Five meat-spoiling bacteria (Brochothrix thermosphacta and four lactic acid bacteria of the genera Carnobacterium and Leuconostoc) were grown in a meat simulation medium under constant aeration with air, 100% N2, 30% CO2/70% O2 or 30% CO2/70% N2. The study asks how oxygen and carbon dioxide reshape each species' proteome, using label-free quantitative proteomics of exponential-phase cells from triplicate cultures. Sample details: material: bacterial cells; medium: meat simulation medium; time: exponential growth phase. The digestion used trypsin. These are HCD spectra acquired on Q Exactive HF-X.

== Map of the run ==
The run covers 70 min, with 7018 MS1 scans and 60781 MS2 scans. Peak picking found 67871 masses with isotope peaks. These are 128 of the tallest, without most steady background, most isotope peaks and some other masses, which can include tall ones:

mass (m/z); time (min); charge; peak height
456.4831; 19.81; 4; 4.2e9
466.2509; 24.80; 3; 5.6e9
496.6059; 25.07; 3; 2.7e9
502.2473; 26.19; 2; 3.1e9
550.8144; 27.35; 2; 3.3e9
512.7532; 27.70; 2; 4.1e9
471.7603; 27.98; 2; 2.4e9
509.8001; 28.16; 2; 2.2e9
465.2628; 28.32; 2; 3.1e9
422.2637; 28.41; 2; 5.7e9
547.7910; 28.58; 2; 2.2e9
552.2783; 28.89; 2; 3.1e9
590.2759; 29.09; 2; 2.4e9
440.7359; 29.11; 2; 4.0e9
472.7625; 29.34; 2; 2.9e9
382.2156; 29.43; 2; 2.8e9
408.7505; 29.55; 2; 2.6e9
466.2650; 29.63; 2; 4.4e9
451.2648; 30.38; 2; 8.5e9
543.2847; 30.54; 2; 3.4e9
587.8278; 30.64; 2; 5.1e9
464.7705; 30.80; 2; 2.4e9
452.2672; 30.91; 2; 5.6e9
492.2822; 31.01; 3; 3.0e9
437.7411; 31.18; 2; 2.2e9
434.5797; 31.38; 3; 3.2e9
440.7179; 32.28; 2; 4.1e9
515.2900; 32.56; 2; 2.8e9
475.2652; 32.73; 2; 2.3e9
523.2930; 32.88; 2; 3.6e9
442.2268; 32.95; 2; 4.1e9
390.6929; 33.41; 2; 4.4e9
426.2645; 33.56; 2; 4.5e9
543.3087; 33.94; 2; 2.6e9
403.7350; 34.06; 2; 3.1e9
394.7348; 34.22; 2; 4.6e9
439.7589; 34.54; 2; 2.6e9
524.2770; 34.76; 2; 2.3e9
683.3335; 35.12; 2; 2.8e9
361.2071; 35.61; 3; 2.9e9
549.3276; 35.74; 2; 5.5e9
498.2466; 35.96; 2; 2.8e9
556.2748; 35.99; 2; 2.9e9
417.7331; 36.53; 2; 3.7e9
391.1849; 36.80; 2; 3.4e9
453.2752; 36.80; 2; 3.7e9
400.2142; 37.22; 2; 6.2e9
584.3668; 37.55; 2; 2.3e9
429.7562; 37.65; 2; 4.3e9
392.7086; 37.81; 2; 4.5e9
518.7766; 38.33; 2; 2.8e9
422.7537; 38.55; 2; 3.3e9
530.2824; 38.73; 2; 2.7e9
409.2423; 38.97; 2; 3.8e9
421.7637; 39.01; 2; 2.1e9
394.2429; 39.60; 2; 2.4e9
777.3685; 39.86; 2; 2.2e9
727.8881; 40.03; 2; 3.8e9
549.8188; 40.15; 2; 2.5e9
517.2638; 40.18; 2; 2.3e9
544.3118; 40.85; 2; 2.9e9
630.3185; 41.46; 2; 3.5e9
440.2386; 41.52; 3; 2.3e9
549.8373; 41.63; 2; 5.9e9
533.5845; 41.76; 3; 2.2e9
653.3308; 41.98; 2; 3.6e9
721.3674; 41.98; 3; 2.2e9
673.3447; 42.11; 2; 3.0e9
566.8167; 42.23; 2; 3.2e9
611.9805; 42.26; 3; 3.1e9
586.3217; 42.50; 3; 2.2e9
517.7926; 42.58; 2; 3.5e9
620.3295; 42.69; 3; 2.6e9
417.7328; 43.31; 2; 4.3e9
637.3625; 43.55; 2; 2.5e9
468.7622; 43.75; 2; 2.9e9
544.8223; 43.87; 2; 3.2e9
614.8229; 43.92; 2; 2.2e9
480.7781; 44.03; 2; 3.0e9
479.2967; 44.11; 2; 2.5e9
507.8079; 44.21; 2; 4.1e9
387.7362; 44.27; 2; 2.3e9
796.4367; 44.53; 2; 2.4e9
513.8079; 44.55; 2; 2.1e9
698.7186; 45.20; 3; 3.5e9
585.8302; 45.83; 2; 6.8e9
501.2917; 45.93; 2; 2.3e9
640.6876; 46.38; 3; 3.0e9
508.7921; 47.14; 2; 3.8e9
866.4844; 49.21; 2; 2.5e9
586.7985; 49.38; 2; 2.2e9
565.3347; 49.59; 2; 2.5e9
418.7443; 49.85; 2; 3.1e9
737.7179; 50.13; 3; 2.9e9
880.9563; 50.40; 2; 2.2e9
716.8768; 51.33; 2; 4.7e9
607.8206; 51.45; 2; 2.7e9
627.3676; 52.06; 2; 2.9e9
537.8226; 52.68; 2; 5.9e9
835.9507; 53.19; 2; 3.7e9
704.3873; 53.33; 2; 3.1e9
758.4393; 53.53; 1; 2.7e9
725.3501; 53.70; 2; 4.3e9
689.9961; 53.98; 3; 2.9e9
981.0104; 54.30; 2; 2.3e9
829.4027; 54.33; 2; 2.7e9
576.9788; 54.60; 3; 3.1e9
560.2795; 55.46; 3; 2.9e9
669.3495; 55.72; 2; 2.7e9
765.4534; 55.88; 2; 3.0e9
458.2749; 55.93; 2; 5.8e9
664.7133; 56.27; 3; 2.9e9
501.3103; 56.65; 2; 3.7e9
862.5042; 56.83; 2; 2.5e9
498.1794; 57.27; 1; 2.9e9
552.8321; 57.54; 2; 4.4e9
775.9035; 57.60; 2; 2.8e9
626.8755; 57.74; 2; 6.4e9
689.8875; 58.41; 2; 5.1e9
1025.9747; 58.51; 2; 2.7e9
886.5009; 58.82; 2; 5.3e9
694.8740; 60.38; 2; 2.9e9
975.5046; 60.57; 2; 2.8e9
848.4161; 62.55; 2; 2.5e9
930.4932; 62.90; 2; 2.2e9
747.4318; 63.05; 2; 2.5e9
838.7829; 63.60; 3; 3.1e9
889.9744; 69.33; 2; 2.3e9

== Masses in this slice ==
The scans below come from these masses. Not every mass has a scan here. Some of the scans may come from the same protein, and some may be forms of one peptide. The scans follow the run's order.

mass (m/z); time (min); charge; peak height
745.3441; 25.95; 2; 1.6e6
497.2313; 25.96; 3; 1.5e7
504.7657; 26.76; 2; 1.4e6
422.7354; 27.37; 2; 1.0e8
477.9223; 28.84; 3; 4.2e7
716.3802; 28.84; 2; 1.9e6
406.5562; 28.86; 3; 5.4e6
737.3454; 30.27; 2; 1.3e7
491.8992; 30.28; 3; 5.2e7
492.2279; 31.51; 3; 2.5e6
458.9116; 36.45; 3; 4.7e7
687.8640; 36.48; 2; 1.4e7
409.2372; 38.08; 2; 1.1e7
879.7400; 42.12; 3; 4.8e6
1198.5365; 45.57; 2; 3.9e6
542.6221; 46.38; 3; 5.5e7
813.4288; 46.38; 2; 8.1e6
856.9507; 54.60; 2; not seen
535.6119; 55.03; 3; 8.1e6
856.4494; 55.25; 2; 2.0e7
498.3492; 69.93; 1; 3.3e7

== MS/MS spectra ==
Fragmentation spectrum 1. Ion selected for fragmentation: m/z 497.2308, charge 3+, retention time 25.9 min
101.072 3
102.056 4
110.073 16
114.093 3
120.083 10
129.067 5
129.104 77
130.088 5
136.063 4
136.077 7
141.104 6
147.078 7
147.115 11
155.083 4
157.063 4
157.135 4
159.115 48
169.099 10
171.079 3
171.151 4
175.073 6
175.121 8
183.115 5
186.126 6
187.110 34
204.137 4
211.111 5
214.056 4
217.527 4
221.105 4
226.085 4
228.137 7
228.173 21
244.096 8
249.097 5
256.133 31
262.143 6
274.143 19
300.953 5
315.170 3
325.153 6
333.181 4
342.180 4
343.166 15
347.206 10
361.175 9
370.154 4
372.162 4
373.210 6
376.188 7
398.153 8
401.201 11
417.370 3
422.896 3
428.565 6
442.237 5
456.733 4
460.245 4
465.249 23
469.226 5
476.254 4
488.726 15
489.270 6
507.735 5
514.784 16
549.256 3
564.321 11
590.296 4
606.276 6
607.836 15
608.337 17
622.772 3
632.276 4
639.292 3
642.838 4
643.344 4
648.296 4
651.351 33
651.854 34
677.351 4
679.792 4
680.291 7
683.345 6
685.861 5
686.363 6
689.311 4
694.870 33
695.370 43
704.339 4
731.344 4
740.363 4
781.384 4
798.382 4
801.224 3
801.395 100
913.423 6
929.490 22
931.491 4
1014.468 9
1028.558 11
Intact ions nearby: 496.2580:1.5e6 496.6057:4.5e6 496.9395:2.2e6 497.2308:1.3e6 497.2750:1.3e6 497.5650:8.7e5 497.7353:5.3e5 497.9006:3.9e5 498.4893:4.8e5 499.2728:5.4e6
Match: INTM[Oxidation]TDDGHLNDK
Certainty: probable
Competing matches: none close
Protein: Valine--tRNA ligase (valS, A0AB35FX62)
Fragment annotation:
imm. H 110.073
y(1)-H2O 129.104
y(1)-NH3 130.088
y(1) 147.115
b(2)-NH3 211.111
b(2) 228.137
y(2) 262.143
y(6)-H2O++ 333.181
y(6)++ 342.180
y(3) 376.188
y(4) 489.270
y(9)++ 507.735
y(11)-H2O++ 622.772
y(12)-H2O++ 679.792
y(12)-NH3++ 680.291
y(6) 683.345
y(7) 798.382
y(8) 913.423
y(9) 1014.468
Probably mixed in: VSSSVVKPNNEATR, charge 3, m/z 496.60; its peaks: y(1) 175.121, b(2) 187.110, b(3) 274.143, y(3) 347.206, b(4) 361.175, b(5) 460.245, y(4) 476.254, y(5) 590.296, y(6) 704.339, y(7) 801.395, y(8) 929.490, y(9) 1028.558

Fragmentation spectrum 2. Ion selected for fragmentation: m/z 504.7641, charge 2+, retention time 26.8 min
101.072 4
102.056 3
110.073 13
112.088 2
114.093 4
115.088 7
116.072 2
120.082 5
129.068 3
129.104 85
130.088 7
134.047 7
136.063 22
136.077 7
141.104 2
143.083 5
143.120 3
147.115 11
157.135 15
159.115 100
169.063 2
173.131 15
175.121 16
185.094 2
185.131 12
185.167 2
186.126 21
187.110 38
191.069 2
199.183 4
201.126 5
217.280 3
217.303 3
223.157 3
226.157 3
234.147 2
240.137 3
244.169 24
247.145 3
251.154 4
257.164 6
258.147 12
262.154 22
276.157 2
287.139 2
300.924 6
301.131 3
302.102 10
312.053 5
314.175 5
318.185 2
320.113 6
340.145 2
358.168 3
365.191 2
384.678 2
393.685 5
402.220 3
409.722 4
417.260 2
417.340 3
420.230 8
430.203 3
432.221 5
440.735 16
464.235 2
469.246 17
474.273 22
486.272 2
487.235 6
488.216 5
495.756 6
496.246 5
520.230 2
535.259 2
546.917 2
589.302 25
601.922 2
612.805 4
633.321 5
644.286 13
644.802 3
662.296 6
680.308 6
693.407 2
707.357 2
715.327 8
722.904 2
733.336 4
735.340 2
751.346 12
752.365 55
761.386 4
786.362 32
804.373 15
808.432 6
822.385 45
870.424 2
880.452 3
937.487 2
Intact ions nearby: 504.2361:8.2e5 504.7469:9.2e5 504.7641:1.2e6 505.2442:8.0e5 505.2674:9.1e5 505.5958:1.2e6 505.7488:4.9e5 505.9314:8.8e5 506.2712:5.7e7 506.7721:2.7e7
Match: AGKYDGLER
Certainty: confident
Competing matches: none close
Protein: Valine--tRNA ligase (valS, A0AB35FX62)
Fragment annotation:
a(2) 101.072
imm. E 102.056
imm. R-NH3 112.088
b(2) 129.068
imm. Y 136.077
y(1) 175.121
b(3)-NH3 240.137
b(3) 257.164
y(2)-NH3 287.139
b(4)-H2O 402.220
b(4) 420.230
y(7)-NH3++ 432.221
y(7)++ 440.735
y(8)++ 469.246
y(4) 474.273
prec-H2O++ 495.756
b(5) 535.259
y(5) 589.302
y(6)-NH3 735.340
y(6) 752.365
y(8) 937.487

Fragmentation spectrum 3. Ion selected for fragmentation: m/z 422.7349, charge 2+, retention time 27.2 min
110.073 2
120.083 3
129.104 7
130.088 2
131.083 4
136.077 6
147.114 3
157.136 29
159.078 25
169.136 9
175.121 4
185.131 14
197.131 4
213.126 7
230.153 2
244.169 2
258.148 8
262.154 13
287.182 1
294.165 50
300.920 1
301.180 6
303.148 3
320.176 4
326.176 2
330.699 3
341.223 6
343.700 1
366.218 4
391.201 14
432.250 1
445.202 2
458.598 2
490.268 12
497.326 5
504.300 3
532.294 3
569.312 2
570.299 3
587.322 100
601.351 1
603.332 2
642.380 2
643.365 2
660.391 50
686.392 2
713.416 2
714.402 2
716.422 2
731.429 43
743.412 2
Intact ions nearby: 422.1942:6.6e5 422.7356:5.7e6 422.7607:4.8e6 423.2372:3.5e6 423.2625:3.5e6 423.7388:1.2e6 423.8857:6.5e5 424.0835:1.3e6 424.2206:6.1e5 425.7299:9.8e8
Match: TGVPVESR
Certainty: confident
Competing matches: none close
Protein: Valine--tRNA ligase (valS, A0AB35FX62)
Fragment annotation:
a(2) 131.083
b(2) 159.078
internal-VP-CO 169.136
y(1) 175.121
internal-VP 197.131
a(3) 230.153
b(3) 258.148
y(2) 262.154
y(5)++ 294.165
internal-PVE 326.176
y(6)++ 343.700
y(3) 391.201
y(4) 490.268
y(5)-H2O 569.312
y(5)-NH3 570.299
y(5) 587.322
y(6) 686.392
y(7) 743.412

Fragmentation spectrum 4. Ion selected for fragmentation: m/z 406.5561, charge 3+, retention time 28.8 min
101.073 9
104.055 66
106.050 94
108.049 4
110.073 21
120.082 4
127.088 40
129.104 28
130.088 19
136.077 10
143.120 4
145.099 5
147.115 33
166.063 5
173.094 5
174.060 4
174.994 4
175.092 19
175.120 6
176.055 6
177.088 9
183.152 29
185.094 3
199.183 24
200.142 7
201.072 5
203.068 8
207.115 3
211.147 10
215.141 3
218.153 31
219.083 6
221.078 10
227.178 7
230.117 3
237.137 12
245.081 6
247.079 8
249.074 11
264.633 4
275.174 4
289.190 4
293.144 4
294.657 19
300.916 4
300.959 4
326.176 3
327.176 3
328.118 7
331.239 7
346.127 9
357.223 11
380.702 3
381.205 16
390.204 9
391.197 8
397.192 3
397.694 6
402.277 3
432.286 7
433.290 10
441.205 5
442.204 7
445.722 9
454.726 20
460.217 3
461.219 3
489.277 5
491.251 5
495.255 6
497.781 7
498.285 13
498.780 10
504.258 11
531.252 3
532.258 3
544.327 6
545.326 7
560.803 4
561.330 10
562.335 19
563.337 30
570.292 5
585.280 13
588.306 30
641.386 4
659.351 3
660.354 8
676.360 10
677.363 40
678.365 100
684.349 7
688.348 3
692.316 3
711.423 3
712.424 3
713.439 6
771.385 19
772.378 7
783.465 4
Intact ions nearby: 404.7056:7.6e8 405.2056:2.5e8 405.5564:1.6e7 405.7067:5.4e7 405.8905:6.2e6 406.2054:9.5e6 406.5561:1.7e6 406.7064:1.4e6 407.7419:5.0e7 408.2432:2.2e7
Match: PIVHSVGHSER
Certainty: probable
Competing matches: none close
Protein: Valine--tRNA ligase (valS, A0AB35FX62)
Fragment annotation:
imm. H 110.073
y(1) 175.120
a(2) 183.152
b(2) 211.147
y(4)++ 264.633
y(5)++ 293.144
y(3) 391.197
y(8)-H2O++ 445.722
y(8)++ 454.726
y(9)-H2O++ 495.255
y(9)++ 504.258
y(10)++ 560.803
y(5) 585.280
y(6) 684.349
y(7) 771.385

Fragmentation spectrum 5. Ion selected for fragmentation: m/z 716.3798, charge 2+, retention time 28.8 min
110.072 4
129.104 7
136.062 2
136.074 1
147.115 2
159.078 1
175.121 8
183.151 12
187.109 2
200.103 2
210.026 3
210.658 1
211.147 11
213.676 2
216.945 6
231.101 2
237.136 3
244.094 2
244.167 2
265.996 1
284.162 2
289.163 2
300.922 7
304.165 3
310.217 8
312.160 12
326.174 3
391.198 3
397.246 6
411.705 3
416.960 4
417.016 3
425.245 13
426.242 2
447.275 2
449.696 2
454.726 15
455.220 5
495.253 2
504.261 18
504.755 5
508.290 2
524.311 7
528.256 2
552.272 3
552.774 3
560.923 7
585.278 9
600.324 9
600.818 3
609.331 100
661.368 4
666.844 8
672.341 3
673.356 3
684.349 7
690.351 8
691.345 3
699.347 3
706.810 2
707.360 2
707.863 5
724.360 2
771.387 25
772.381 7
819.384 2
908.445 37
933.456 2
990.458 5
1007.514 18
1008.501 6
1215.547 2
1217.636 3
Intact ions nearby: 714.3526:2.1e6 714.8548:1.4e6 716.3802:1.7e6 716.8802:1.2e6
Against scan 4, the neutral mass is about 214.10 Da heavier. The two peak together, so the shorter may have broken off the longer in the ion source. Shared peaks include scan 4's y(1), y(3), y(5), y(6), y(7), y(8)++ and y(9)++. Moved by the same mass: scan 4's b(2) to 425.245 (b(4) here).
Match: VDPIVHSVGHSER
Certainty: confident
Competing matches: none close
Protein: Valine--tRNA ligase (valS, A0AB35FX62)
Fragment annotation:
imm. H 110.072
y(1) 175.121
internal-PI-CO 183.151
a(2) 187.109
internal-PI 211.147
internal-VH 237.136
a(3) 284.162
y(2) 304.165
internal-PIV 310.217
b(3) 312.160
internal-DPI 326.174
y(3) 391.198
a(4) 397.246
b(4) 425.245
internal-PIVH 447.275
y(8)++ 454.726
y(9)-H2O++ 495.253
y(9)++ 504.261
b(5) 524.311
y(4) 528.256
y(5) 585.278
y(11)-H2O++ 600.324
y(11)-NH3++ 600.818
y(11)++ 609.331
b(6) 661.368
y(12)++ 666.844
y(6) 684.349
prec-NH3++ 707.863
y(7) 771.387
y(8) 908.445
y(9) 1007.514

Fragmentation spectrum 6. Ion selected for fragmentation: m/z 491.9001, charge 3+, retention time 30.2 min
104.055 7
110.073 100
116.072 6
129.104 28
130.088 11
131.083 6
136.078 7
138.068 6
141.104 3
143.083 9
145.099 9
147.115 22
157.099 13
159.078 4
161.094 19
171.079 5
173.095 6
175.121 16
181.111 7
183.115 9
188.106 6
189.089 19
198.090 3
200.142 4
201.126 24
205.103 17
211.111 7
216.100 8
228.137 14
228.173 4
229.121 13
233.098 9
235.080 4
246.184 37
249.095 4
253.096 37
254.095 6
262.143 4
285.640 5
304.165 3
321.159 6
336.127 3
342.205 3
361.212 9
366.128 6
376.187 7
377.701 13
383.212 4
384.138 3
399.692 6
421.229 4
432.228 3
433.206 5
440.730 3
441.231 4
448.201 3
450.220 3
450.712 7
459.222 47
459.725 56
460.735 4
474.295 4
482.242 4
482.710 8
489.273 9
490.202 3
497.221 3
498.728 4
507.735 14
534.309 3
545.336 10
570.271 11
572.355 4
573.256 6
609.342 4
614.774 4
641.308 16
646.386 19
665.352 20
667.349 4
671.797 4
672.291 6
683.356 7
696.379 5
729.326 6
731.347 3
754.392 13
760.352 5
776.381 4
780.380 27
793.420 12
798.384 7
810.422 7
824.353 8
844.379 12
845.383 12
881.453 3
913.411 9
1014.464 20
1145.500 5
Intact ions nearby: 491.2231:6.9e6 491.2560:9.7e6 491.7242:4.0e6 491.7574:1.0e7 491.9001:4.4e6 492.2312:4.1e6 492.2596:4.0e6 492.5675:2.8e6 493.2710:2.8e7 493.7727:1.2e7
Relative to scan 1, this peptide measures about 15.99 Da lighter. Recurring here: scan 1's y(2), y(3), y(4), y(6), y(7), y(8), y(9) and y(9)++.
Match: INTMTDDGHLNDK
Certainty: confident
Competing matches: none close
Protein: Valine--tRNA ligase (valS, A0AB35FX62)
Fragment annotation:
imm. M 104.055
imm. H 110.073
y(1)-H2O 129.104
y(1)-NH3 130.088
y(1) 147.115
a(2) 200.142
b(2)-NH3 211.111
b(2) 228.137
y(2) 262.143
y(3) 376.187
y(7)++ 399.692
y(8)-H2O++ 448.201
y(4) 489.273
y(9)-H2O++ 498.728
y(9)++ 507.735
y(10)++ 573.256
y(11)-H2O++ 614.774
y(6)-H2O 665.352
y(12)-H2O++ 671.797
y(12)-NH3++ 672.291
y(6) 683.356
y(7)-H2O 780.380
y(7) 798.384
y(8) 913.411
y(9) 1014.464
y(10) 1145.500
Probably mixed in: DILAHEER, charge 2, m/z 491.76; its peaks: y(1) 175.121, b(2) 229.121, y(2) 304.165, b(3) 342.205, y(3) 433.206, y(4) 570.271, y(5) 641.308, y(6) 754.392

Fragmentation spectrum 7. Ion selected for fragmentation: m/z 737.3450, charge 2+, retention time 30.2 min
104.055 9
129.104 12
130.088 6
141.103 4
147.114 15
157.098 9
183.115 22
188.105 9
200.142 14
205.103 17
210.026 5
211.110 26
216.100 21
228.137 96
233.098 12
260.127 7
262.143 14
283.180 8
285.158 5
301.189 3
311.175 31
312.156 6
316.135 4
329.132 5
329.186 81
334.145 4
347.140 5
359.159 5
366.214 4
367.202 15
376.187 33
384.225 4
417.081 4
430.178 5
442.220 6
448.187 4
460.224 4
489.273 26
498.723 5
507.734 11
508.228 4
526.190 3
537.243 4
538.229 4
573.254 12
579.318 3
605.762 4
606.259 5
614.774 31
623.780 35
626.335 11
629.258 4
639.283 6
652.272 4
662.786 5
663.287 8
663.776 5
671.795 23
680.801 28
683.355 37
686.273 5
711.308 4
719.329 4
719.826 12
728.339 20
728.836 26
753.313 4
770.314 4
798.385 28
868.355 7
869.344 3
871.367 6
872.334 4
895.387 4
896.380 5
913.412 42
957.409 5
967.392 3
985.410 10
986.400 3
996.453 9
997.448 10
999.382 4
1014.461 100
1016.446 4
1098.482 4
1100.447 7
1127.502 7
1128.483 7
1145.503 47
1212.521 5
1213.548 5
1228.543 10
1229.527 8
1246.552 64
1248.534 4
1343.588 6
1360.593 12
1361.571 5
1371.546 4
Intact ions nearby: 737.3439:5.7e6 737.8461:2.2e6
Same neutral mass as scan 6, in a different charge state and at about the same time. Shared peaks include that scan's y(4), y(6), y(7), y(8), y(9), y(9)++, y(10) and y(10)++.
Match: INTMTDDGHLNDK
Certainty: confident
Competing matches: none close
Protein: Valine--tRNA ligase (valS, A0AB35FX62)
Fragment annotation:
imm. M 104.055
y(1)-H2O 129.104
y(1)-NH3 130.088
y(1) 147.114
internal-NT-CO 188.105
a(2) 200.142
internal-TM-CO 205.103
b(2)-NH3 211.110
internal-NT 216.100
b(2) 228.137
internal-TM 233.098
y(2) 262.143
a(3) 301.189
b(3)-H2O 311.175
b(3)-NH3 312.156
internal-TMT-H2O 316.135
internal-NTM-H2O 329.132
b(3) 329.186
internal-TMT 334.145
internal-NTM 347.140
y(3)-NH3 359.159
y(3) 376.187
b(4)-H2O 442.220
b(4) 460.224
y(4) 489.273
y(9)++ 507.734
y(10)++ 573.254
y(11)-H2O++ 614.774
y(11)++ 623.780
y(5) 626.335
y(12)-H2O++ 671.795
y(12)++ 680.801
y(6) 683.355
prec-H2O++ 728.339
prec-NH3++ 728.836
y(7) 798.385
y(8)-NH3 896.380
y(8) 913.412
b(9) 985.410
y(9)-H2O 996.453
y(9)-H2O isotope 997.448
y(9) 1014.461
y(10)-H2O 1127.502
y(10)-NH3 1128.483
y(10) 1145.503
y(11)-H2O 1228.543
y(11)-NH3 1229.527
y(11) 1246.552
y(12) 1360.593

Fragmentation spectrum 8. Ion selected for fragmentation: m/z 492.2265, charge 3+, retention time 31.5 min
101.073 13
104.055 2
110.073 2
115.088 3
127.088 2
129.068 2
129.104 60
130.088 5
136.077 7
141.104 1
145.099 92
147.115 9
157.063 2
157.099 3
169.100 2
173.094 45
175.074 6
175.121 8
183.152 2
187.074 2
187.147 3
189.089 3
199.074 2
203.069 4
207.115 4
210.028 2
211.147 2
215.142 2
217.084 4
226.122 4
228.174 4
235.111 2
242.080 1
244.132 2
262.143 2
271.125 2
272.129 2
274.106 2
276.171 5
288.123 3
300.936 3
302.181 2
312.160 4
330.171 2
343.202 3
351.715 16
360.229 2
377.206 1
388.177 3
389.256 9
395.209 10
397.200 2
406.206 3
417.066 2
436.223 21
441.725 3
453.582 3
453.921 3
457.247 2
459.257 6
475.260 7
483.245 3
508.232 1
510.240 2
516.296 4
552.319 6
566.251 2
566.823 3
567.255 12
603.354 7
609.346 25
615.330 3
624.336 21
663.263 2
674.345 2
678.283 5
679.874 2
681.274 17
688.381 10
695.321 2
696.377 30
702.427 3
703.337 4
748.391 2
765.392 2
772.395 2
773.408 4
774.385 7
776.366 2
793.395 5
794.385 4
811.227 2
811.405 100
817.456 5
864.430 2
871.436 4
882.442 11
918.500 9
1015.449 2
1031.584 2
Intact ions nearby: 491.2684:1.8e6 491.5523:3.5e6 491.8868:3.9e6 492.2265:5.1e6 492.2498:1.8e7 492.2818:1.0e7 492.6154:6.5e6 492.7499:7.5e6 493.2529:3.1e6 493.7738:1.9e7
Match: IN[Deamidated]TMTDDGHLNDK
Certainty: unlikely
Competing matches: INTMTDDGHLN[Deamidated]DK (unlikely)
Too few site-determining ions to place the modification firmly.
Protein: Valine--tRNA ligase (valS, A0AB35FX62), if the peptide is right
Fragment annotation, assuming the first:
imm. M 104.055
imm. H 110.073
y(1)-NH3 130.088
y(1) 147.115
y(2)-H2O 244.132
y(2) 262.143
b(3)-H2O 312.160
b(3) 330.171
y(12)++ 681.274

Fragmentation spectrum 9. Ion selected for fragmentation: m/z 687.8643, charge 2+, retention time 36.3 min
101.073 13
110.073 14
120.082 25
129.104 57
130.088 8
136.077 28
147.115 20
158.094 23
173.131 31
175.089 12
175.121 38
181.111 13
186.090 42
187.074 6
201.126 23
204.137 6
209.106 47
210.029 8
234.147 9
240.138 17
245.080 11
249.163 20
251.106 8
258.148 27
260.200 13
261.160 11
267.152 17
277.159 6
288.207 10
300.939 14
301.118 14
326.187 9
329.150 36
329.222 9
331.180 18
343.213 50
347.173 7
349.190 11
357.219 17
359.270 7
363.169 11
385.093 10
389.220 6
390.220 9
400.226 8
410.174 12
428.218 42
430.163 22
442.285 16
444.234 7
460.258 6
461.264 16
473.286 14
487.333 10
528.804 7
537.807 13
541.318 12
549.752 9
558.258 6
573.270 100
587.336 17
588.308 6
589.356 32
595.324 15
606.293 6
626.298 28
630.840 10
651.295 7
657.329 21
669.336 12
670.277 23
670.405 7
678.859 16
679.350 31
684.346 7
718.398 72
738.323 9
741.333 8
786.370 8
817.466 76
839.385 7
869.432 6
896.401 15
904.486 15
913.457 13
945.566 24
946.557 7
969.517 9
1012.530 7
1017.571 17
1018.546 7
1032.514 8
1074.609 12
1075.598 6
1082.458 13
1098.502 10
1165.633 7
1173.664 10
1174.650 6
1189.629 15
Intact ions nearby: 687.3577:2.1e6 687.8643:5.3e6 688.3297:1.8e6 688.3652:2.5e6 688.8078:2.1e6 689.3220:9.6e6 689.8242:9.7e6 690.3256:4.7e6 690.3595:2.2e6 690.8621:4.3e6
Match: NADEKVEFVPAR
Certainty: confident
Competing matches: none close
Protein: Valine--tRNA ligase (valS, A0AB35FX62)
Fragment annotation:
imm. F 120.082
a(2) 158.094
y(1) 175.121
b(2) 186.090
b(3) 301.118
y(3)-NH3 326.187
y(3) 343.213
b(4) 430.163
y(4) 442.285
y(8)++ 473.286
y(9)-H2O++ 528.804
y(9)++ 537.807
b(5) 558.258
y(5) 589.356
y(10)++ 595.324
y(11)++ 630.840
b(6) 657.329
prec-H2O++ 678.859
prec-NH3++ 679.350
y(6) 718.398
b(7) 786.370
y(7) 817.466
y(8) 945.566
b(9) 1032.514
y(9) 1074.609
y(10) 1189.629
Probably mixed in: TVGVISEDKIQGK, charge 2, m/z 687.39; its peaks: y(1) 147.115, b(2) 201.126, y(2) 204.137, b(3) 258.148, b(4) 357.219, y(8) 904.486, y(9) 1017.571, y(11) 1173.664

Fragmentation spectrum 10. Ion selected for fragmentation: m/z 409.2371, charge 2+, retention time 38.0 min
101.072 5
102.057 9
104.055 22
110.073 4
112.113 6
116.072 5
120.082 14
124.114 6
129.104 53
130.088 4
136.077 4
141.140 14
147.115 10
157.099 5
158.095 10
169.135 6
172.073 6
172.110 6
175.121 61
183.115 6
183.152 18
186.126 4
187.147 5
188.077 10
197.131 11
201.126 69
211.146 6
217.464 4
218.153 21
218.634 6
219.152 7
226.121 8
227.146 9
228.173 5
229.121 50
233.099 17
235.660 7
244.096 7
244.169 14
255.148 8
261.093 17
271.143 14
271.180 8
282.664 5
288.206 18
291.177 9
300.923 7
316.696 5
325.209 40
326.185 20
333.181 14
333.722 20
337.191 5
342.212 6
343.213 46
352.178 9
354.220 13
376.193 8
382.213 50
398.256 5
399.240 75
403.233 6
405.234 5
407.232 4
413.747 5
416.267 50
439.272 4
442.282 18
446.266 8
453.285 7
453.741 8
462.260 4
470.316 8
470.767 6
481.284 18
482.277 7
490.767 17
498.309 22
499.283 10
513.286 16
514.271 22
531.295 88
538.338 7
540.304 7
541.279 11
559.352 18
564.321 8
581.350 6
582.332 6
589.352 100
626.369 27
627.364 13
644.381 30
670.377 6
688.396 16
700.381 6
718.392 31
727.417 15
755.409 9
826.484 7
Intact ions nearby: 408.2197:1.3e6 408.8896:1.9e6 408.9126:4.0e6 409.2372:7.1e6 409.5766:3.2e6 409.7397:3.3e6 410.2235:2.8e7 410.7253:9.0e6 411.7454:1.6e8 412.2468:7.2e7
Against scan 9, the neutral mass is about 557.25 Da lighter. Shared peaks include scan 9's y(1), y(3), y(4), y(5) and y(6). Shifted by that mass: scan 9's b(7) to 229.121 (b(2) here).
Match: VEFVPAR
Certainty: probable
Competing matches: none close
Protein: Valine--tRNA ligase (valS, A0AB35FX62)
Fragment annotation:
imm. E 102.057
imm. F 120.082
y(1)-NH3 158.095
y(1) 175.121
a(2) 201.126
b(2) 229.121
y(3)-NH3 326.185
y(3) 343.213
b(3) 376.193
y(4) 442.282
y(5) 589.352
y(6)-H2O 700.381
y(6) 718.392

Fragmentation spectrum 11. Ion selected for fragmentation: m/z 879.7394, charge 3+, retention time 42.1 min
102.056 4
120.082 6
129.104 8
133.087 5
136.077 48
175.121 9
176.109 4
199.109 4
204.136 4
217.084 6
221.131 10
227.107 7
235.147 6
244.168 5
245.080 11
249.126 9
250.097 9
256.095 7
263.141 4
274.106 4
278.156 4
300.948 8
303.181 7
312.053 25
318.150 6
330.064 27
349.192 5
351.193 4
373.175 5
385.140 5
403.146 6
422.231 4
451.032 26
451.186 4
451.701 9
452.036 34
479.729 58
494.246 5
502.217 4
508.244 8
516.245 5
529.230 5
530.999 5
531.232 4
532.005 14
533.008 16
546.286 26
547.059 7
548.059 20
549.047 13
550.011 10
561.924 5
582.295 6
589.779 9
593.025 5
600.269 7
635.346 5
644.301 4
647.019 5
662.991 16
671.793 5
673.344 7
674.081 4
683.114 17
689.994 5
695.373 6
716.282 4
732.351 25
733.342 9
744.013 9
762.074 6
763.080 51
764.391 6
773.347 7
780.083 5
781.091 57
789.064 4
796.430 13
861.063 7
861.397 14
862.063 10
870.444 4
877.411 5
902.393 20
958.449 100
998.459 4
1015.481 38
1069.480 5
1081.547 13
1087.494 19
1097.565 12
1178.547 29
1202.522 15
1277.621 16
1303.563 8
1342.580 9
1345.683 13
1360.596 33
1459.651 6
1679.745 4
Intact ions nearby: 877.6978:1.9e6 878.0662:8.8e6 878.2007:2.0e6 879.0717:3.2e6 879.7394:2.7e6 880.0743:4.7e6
Match: NKGTDQEEIYVGTDEPEGEGWQR
Certainty: confident
Competing matches: none close
Protein: Valine--tRNA ligase (valS, A0AB35FX62)
Fragment annotation:
imm. E 102.056
imm. Y 136.077
y(1) 175.121
internal-EP-CO 199.109
internal-TD 217.084
internal-EP 227.107
internal-YV-CO 235.147
internal-DE 245.080
internal-GTD-H2O 256.095
internal-YV 263.141
internal-GTD 274.106
y(2) 303.181
internal-VGTD 373.175
b(8)++ 451.701
y(8)++ 479.729
b(9)++ 508.244
b(5) 516.245
y(4) 546.286
b(10)++ 589.779
b(6) 644.301
y(12)-H2O++ 671.793
y(6) 732.351
b(7) 773.347
y(7) 861.397
b(8) 902.393
y(8) 958.449
b(9)-NH3 998.459
b(9) 1015.481
y(9)-H2O 1069.480
y(9) 1087.494
b(10) 1178.547
y(10) 1202.522
b(11) 1277.621
y(11) 1303.563
y(12)-H2O 1342.580
y(12) 1360.596
y(13) 1459.651
b(15) 1679.745

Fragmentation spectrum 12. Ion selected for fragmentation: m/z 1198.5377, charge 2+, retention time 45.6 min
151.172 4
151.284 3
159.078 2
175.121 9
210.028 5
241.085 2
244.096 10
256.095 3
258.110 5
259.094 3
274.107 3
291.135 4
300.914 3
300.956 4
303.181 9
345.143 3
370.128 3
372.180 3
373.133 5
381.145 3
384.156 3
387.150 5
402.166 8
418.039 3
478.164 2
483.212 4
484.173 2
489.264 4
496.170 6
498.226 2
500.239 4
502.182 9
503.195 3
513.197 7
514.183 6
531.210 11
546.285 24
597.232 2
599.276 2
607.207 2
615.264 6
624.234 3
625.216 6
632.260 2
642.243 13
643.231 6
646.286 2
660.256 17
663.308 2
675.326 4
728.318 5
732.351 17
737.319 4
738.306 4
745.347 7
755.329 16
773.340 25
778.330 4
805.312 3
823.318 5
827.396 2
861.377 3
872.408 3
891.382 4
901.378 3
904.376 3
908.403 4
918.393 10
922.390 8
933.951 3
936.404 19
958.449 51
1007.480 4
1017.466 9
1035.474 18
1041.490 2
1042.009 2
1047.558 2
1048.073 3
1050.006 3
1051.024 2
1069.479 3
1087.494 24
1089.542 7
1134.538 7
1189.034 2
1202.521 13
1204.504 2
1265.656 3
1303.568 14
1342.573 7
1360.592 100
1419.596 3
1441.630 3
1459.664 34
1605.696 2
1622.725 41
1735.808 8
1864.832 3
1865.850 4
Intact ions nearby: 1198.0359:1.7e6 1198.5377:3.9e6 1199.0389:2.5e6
Match: GTDQEEIYVGTDEPEGEGWQR via the M+1 peak
Certainty: confident
Competing matches: none close
Protein: Valine--tRNA ligase (valS, A0AB35FX62)
Fragment annotation:
b(2) 159.078
y(1) 175.121
internal-EE-H2O 241.085
internal-DQ 244.096
b(3)-H2O 256.095
internal-QE 258.110
internal-EE 259.094
b(3) 274.107
y(2) 303.181
internal-TDQ 345.143
internal-EEI 372.180
b(4)-H2O 384.156
b(4) 402.166
y(3) 489.264
internal-QEEI 500.239
internal-DQEE 502.182
b(5)-H2O 513.197
b(5)-NH3 514.183
b(5) 531.210
y(4) 546.285
a(6) 632.260
b(6)-H2O 642.243
b(6)-NH3 643.231
b(6) 660.256
y(5) 675.326
y(6) 732.351
a(7) 745.347
b(7)-H2O 755.329
b(7) 773.340
a(8) 908.403
b(8)-H2O 918.393
b(8) 936.404
y(8) 958.449
a(9) 1007.480
b(9)-H2O 1017.466
b(9) 1035.474
y(9)-H2O 1069.479
y(9) 1087.494
prec-H2O++ 1189.034
y(10) 1202.521
y(11) 1303.568
y(12)-H2O 1342.573
y(12) 1360.592
b(13)-H2O 1419.596
y(13) 1459.664
y(14)-NH3 1605.696
y(14) 1622.725
y(15) 1735.808

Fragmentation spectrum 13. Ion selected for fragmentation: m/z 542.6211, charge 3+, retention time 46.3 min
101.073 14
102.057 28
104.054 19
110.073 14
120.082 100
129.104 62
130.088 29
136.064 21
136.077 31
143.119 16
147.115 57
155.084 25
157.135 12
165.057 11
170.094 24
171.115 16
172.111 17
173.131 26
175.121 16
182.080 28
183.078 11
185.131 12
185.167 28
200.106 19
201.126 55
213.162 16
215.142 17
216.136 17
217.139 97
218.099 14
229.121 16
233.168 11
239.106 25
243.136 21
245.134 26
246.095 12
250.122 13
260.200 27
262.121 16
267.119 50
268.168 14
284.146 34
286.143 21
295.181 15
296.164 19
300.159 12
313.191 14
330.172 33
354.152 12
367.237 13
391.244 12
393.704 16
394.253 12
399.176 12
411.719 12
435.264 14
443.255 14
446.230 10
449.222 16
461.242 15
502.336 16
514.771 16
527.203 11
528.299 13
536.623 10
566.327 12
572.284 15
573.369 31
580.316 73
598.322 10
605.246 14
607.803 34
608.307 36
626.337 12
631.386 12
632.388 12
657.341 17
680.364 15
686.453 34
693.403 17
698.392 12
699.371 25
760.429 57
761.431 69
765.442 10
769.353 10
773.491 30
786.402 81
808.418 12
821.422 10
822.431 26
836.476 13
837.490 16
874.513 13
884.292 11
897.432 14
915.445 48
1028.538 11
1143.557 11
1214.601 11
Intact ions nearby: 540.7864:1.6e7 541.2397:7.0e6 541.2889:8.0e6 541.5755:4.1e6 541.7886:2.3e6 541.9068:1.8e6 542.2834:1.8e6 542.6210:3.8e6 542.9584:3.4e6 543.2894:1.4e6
Match: QAIVADLESGNHMLK
Certainty: confident
Competing matches: none close
Protein: Valine--tRNA ligase (valS, A0AB35FX62)
Fragment annotation:
a(1) 101.073
imm. E 102.057
imm. M 104.054
imm. H 110.073
y(1)-H2O 129.104
y(1)-NH3 130.088
y(1) 147.115
a(2) 172.111
b(2)-NH3 183.078
b(2) 200.106
y(2) 260.200
internal-VAD 286.143
b(3)-H2O 295.181
b(3)-NH3 296.164
internal-ADL 300.159
b(3) 313.191
internal-LES 330.172
y(3) 391.244
y(7)++ 393.704
b(4)-H2O 394.253
y(8)-H2O++ 449.222
y(9)++ 514.771
y(4) 528.299
prec-H2O+++ 536.623
y(10)++ 572.284
b(6)-H2O 580.316
b(6) 598.322
y(11)++ 607.803
y(11)++ isotope 608.307
y(12)++ 657.341
b(7)-H2O 693.403
y(6) 699.371
y(7) 786.402
y(8)-H2O 897.432
y(8) 915.445
y(9) 1028.538
y(10) 1143.557
y(11) 1214.601

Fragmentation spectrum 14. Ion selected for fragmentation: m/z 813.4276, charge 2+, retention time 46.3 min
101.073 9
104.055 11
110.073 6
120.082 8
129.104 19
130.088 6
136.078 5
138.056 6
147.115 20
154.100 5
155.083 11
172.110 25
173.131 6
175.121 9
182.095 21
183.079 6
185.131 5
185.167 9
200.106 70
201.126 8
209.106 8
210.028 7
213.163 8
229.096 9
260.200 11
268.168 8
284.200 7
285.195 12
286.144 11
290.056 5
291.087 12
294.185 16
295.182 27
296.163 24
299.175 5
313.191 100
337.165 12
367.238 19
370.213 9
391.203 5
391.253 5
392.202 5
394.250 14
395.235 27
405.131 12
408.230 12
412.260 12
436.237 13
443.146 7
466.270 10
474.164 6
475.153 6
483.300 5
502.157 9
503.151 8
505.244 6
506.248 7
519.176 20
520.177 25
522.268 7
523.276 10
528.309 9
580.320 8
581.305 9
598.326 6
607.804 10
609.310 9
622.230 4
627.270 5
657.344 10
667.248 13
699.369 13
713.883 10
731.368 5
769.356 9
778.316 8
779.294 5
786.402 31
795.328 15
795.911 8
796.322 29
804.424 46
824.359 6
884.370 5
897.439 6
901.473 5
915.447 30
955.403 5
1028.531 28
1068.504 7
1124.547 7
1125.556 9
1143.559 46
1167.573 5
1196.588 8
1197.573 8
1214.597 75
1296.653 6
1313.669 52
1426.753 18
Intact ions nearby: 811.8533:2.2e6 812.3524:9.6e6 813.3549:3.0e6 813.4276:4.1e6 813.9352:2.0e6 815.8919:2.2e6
Same neutral mass as scan 13, at another charge and at about the same time. The peaks in common include scan 13's y(6), y(7), y(8), y(9), y(10), y(11), y(11)++ and y(12)++.
Match: QAIVADLESGNHMLK
Certainty: confident
Competing matches: none close
Protein: Valine--tRNA ligase (valS, A0AB35FX62)
Fragment annotation:
a(1) 101.073
imm. M 104.055
imm. H 110.073
y(1)-H2O 129.104
y(1)-NH3 130.088
y(1) 147.115
a(2) 172.110
b(2)-H2O 182.095
b(2)-NH3 183.079
internal-AI 185.131
internal-IV-CO 185.167
b(2) 200.106
internal-IV 213.163
y(2) 260.200
internal-AIV 284.200
a(3) 285.195
internal-VAD 286.144
b(3)-H2O 295.182
b(3)-NH3 296.163
b(3) 313.191
b(4)-H2O 394.250
b(4)-NH3 395.235
b(4) 412.260
b(5)-NH3 466.270
b(5) 483.300
b(6)-H2O 580.320
b(6)-NH3 581.305
b(6) 598.326
y(11)++ 607.804
b(12)-H2O++ 609.310
y(12)++ 657.344
y(6) 699.369
y(13)++ 713.883
b(14)-H2O++ 731.368
y(7) 786.402
prec-H2O++ 804.424
y(8)-H2O 897.439
y(8) 915.447
y(9) 1028.531
y(10)-H2O 1125.556
y(10) 1143.559
y(11)-H2O 1196.588
y(11)-NH3 1197.573
y(11) 1214.597
y(12) 1313.669
y(13) 1426.753

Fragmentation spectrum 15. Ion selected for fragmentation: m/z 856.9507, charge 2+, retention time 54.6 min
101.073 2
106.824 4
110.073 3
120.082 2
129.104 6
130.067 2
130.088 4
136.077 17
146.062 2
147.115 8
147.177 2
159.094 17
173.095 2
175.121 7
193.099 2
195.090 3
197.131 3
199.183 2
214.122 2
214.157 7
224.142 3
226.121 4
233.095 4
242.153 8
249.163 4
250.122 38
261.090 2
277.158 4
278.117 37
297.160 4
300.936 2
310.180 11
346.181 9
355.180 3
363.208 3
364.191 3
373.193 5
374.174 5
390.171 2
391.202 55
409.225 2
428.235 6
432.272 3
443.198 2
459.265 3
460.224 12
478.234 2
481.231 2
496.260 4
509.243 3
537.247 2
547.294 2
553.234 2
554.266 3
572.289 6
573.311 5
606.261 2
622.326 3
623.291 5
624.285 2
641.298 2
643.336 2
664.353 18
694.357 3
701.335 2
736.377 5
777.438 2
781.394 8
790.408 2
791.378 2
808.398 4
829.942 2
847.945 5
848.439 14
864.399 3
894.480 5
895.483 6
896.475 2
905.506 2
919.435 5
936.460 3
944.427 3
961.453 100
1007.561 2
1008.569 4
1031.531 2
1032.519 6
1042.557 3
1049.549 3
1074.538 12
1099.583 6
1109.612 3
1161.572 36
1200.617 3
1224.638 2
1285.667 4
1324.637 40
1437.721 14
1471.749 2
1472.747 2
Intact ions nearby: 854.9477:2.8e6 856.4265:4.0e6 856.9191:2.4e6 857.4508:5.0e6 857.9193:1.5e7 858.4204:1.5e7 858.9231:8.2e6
Match: QLWWGHQIPAWYK
Certainty: confident
Competing matches: none close
Protein: Valine--tRNA ligase (valS, A0AB35FX62)
Fragment annotation:
a(1) 101.073
imm. H 110.073
y(1)-H2O 129.104
y(1)-NH3 130.088
imm. Y 136.077
y(1) 147.115
imm. W 159.094
a(2) 214.157
b(2)-H2O 224.142
b(2) 242.153
y(2) 310.180
internal-PAW 355.180
b(3) 428.235
b(7)-NH3++ 460.224
y(3) 496.260
y(10)++ 643.336
y(5) 664.353
y(11)++ 736.377
y(6) 777.438
b(6)-NH3 791.378
b(6) 808.398
prec-H2O++ 847.945
prec-NH3++ 848.439
y(7) 905.506
b(7)-NH3 919.435
b(7) 936.460
b(8)-H2O 1031.531
b(8)-NH3 1032.519
y(8) 1042.557
b(8) 1049.549
y(9) 1099.583
b(10)-NH3 1200.617
y(10) 1285.667
y(11) 1471.749
y(11) isotope 1472.747

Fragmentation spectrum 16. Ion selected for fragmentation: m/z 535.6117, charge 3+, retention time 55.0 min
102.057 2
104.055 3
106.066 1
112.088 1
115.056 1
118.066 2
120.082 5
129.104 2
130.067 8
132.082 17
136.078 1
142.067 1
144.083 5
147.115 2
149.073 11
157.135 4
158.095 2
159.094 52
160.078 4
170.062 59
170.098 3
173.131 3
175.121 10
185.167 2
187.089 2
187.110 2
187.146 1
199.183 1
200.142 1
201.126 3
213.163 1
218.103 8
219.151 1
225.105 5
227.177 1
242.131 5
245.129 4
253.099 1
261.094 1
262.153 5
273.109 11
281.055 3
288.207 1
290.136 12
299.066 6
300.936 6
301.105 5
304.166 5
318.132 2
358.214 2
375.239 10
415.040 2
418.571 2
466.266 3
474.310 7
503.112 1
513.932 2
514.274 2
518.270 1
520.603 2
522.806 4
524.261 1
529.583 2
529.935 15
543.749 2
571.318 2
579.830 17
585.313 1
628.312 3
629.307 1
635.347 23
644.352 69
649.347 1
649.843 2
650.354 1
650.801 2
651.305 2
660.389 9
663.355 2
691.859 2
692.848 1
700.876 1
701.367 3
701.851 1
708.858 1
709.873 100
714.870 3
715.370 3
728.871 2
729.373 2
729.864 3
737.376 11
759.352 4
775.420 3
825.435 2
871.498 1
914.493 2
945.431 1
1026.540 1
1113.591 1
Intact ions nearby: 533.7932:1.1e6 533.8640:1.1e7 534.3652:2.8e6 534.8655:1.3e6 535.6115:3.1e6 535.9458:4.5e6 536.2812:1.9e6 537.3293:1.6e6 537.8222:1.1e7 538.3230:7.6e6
Match: WMENIRDWVISR
Certainty: confident
Competing matches: none close
Protein: Valine--tRNA ligase (valS, A0AB35FX62)
Fragment annotation:
imm. E 102.057
imm. M 104.055
imm. R-NH3 112.088
y(1)-NH3 158.095
imm. W 159.094
internal-IS-CO 173.131
y(1) 175.121
internal-VI-CO 185.167
internal-IS 201.126
internal-VI 213.163
y(2)-NH3 245.129
internal-ME 261.094
y(2) 262.153
a(2) 290.136
b(2) 318.132
y(3)-NH3 358.214
y(3) 375.239
y(7)++ 466.266
y(4) 474.310
internal-DWVI 514.274
y(8)++ 522.806
prec-NH3+++ 529.935
y(9)-NH3++ 571.318
y(9)++ 579.830
y(10)-H2O++ 635.347
y(10)++ 644.352
y(5) 660.389
y(11)-H2O++ 700.876
y(11)-NH3++ 701.367
y(11)++ 709.873
y(6) 775.420
y(7)-NH3 914.493
b(7) 945.431

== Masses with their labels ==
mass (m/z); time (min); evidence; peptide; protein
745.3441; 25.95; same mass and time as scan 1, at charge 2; INTM[Oxidation]TDDGHLNDK; valS
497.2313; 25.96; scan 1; INTM[Oxidation]TDDGHLNDK; valS
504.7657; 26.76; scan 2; AGKYDGLER; valS
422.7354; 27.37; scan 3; TGVPVESR; valS
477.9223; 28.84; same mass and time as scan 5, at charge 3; VDPIVHSVGHSER; valS
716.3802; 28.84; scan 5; VDPIVHSVGHSER; valS
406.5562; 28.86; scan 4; PIVHSVGHSER; valS
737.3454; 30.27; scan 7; INTMTDDGHLNDK; valS
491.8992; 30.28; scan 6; INTMTDDGHLNDK; valS
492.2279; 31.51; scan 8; IN[Deamidated]TMTDDGHLNDK (only a guess); valS, if the peptide is right
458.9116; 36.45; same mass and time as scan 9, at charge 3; NADEKVEFVPAR; valS
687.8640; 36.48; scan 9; NADEKVEFVPAR; valS
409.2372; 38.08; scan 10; VEFVPAR; valS
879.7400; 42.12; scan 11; NKGTDQEEIYVGTDEPEGEGWQR; valS
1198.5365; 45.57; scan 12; GTDQEEIYVGTDEPEGEGWQR via the M+1 peak; valS
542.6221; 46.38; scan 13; QAIVADLESGNHMLK; valS
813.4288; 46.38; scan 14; QAIVADLESGNHMLK; valS
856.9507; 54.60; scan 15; QLWWGHQIPAWYK; valS
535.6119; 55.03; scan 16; WMENIRDWVISR; valS
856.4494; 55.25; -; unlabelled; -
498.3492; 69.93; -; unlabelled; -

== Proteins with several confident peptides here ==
- Scans 1, 2, 3, 4, 5, 6, 7, 9, 10, 11, 12, 13, 14, 15 and 16: 12 peptides of Valine--tRNA ligase (valS, A0AB35FX62). These scans cover residues 306-327, 332-367, 389-400 and 408-455 of its 894 residues. Scan 8 may belong here too.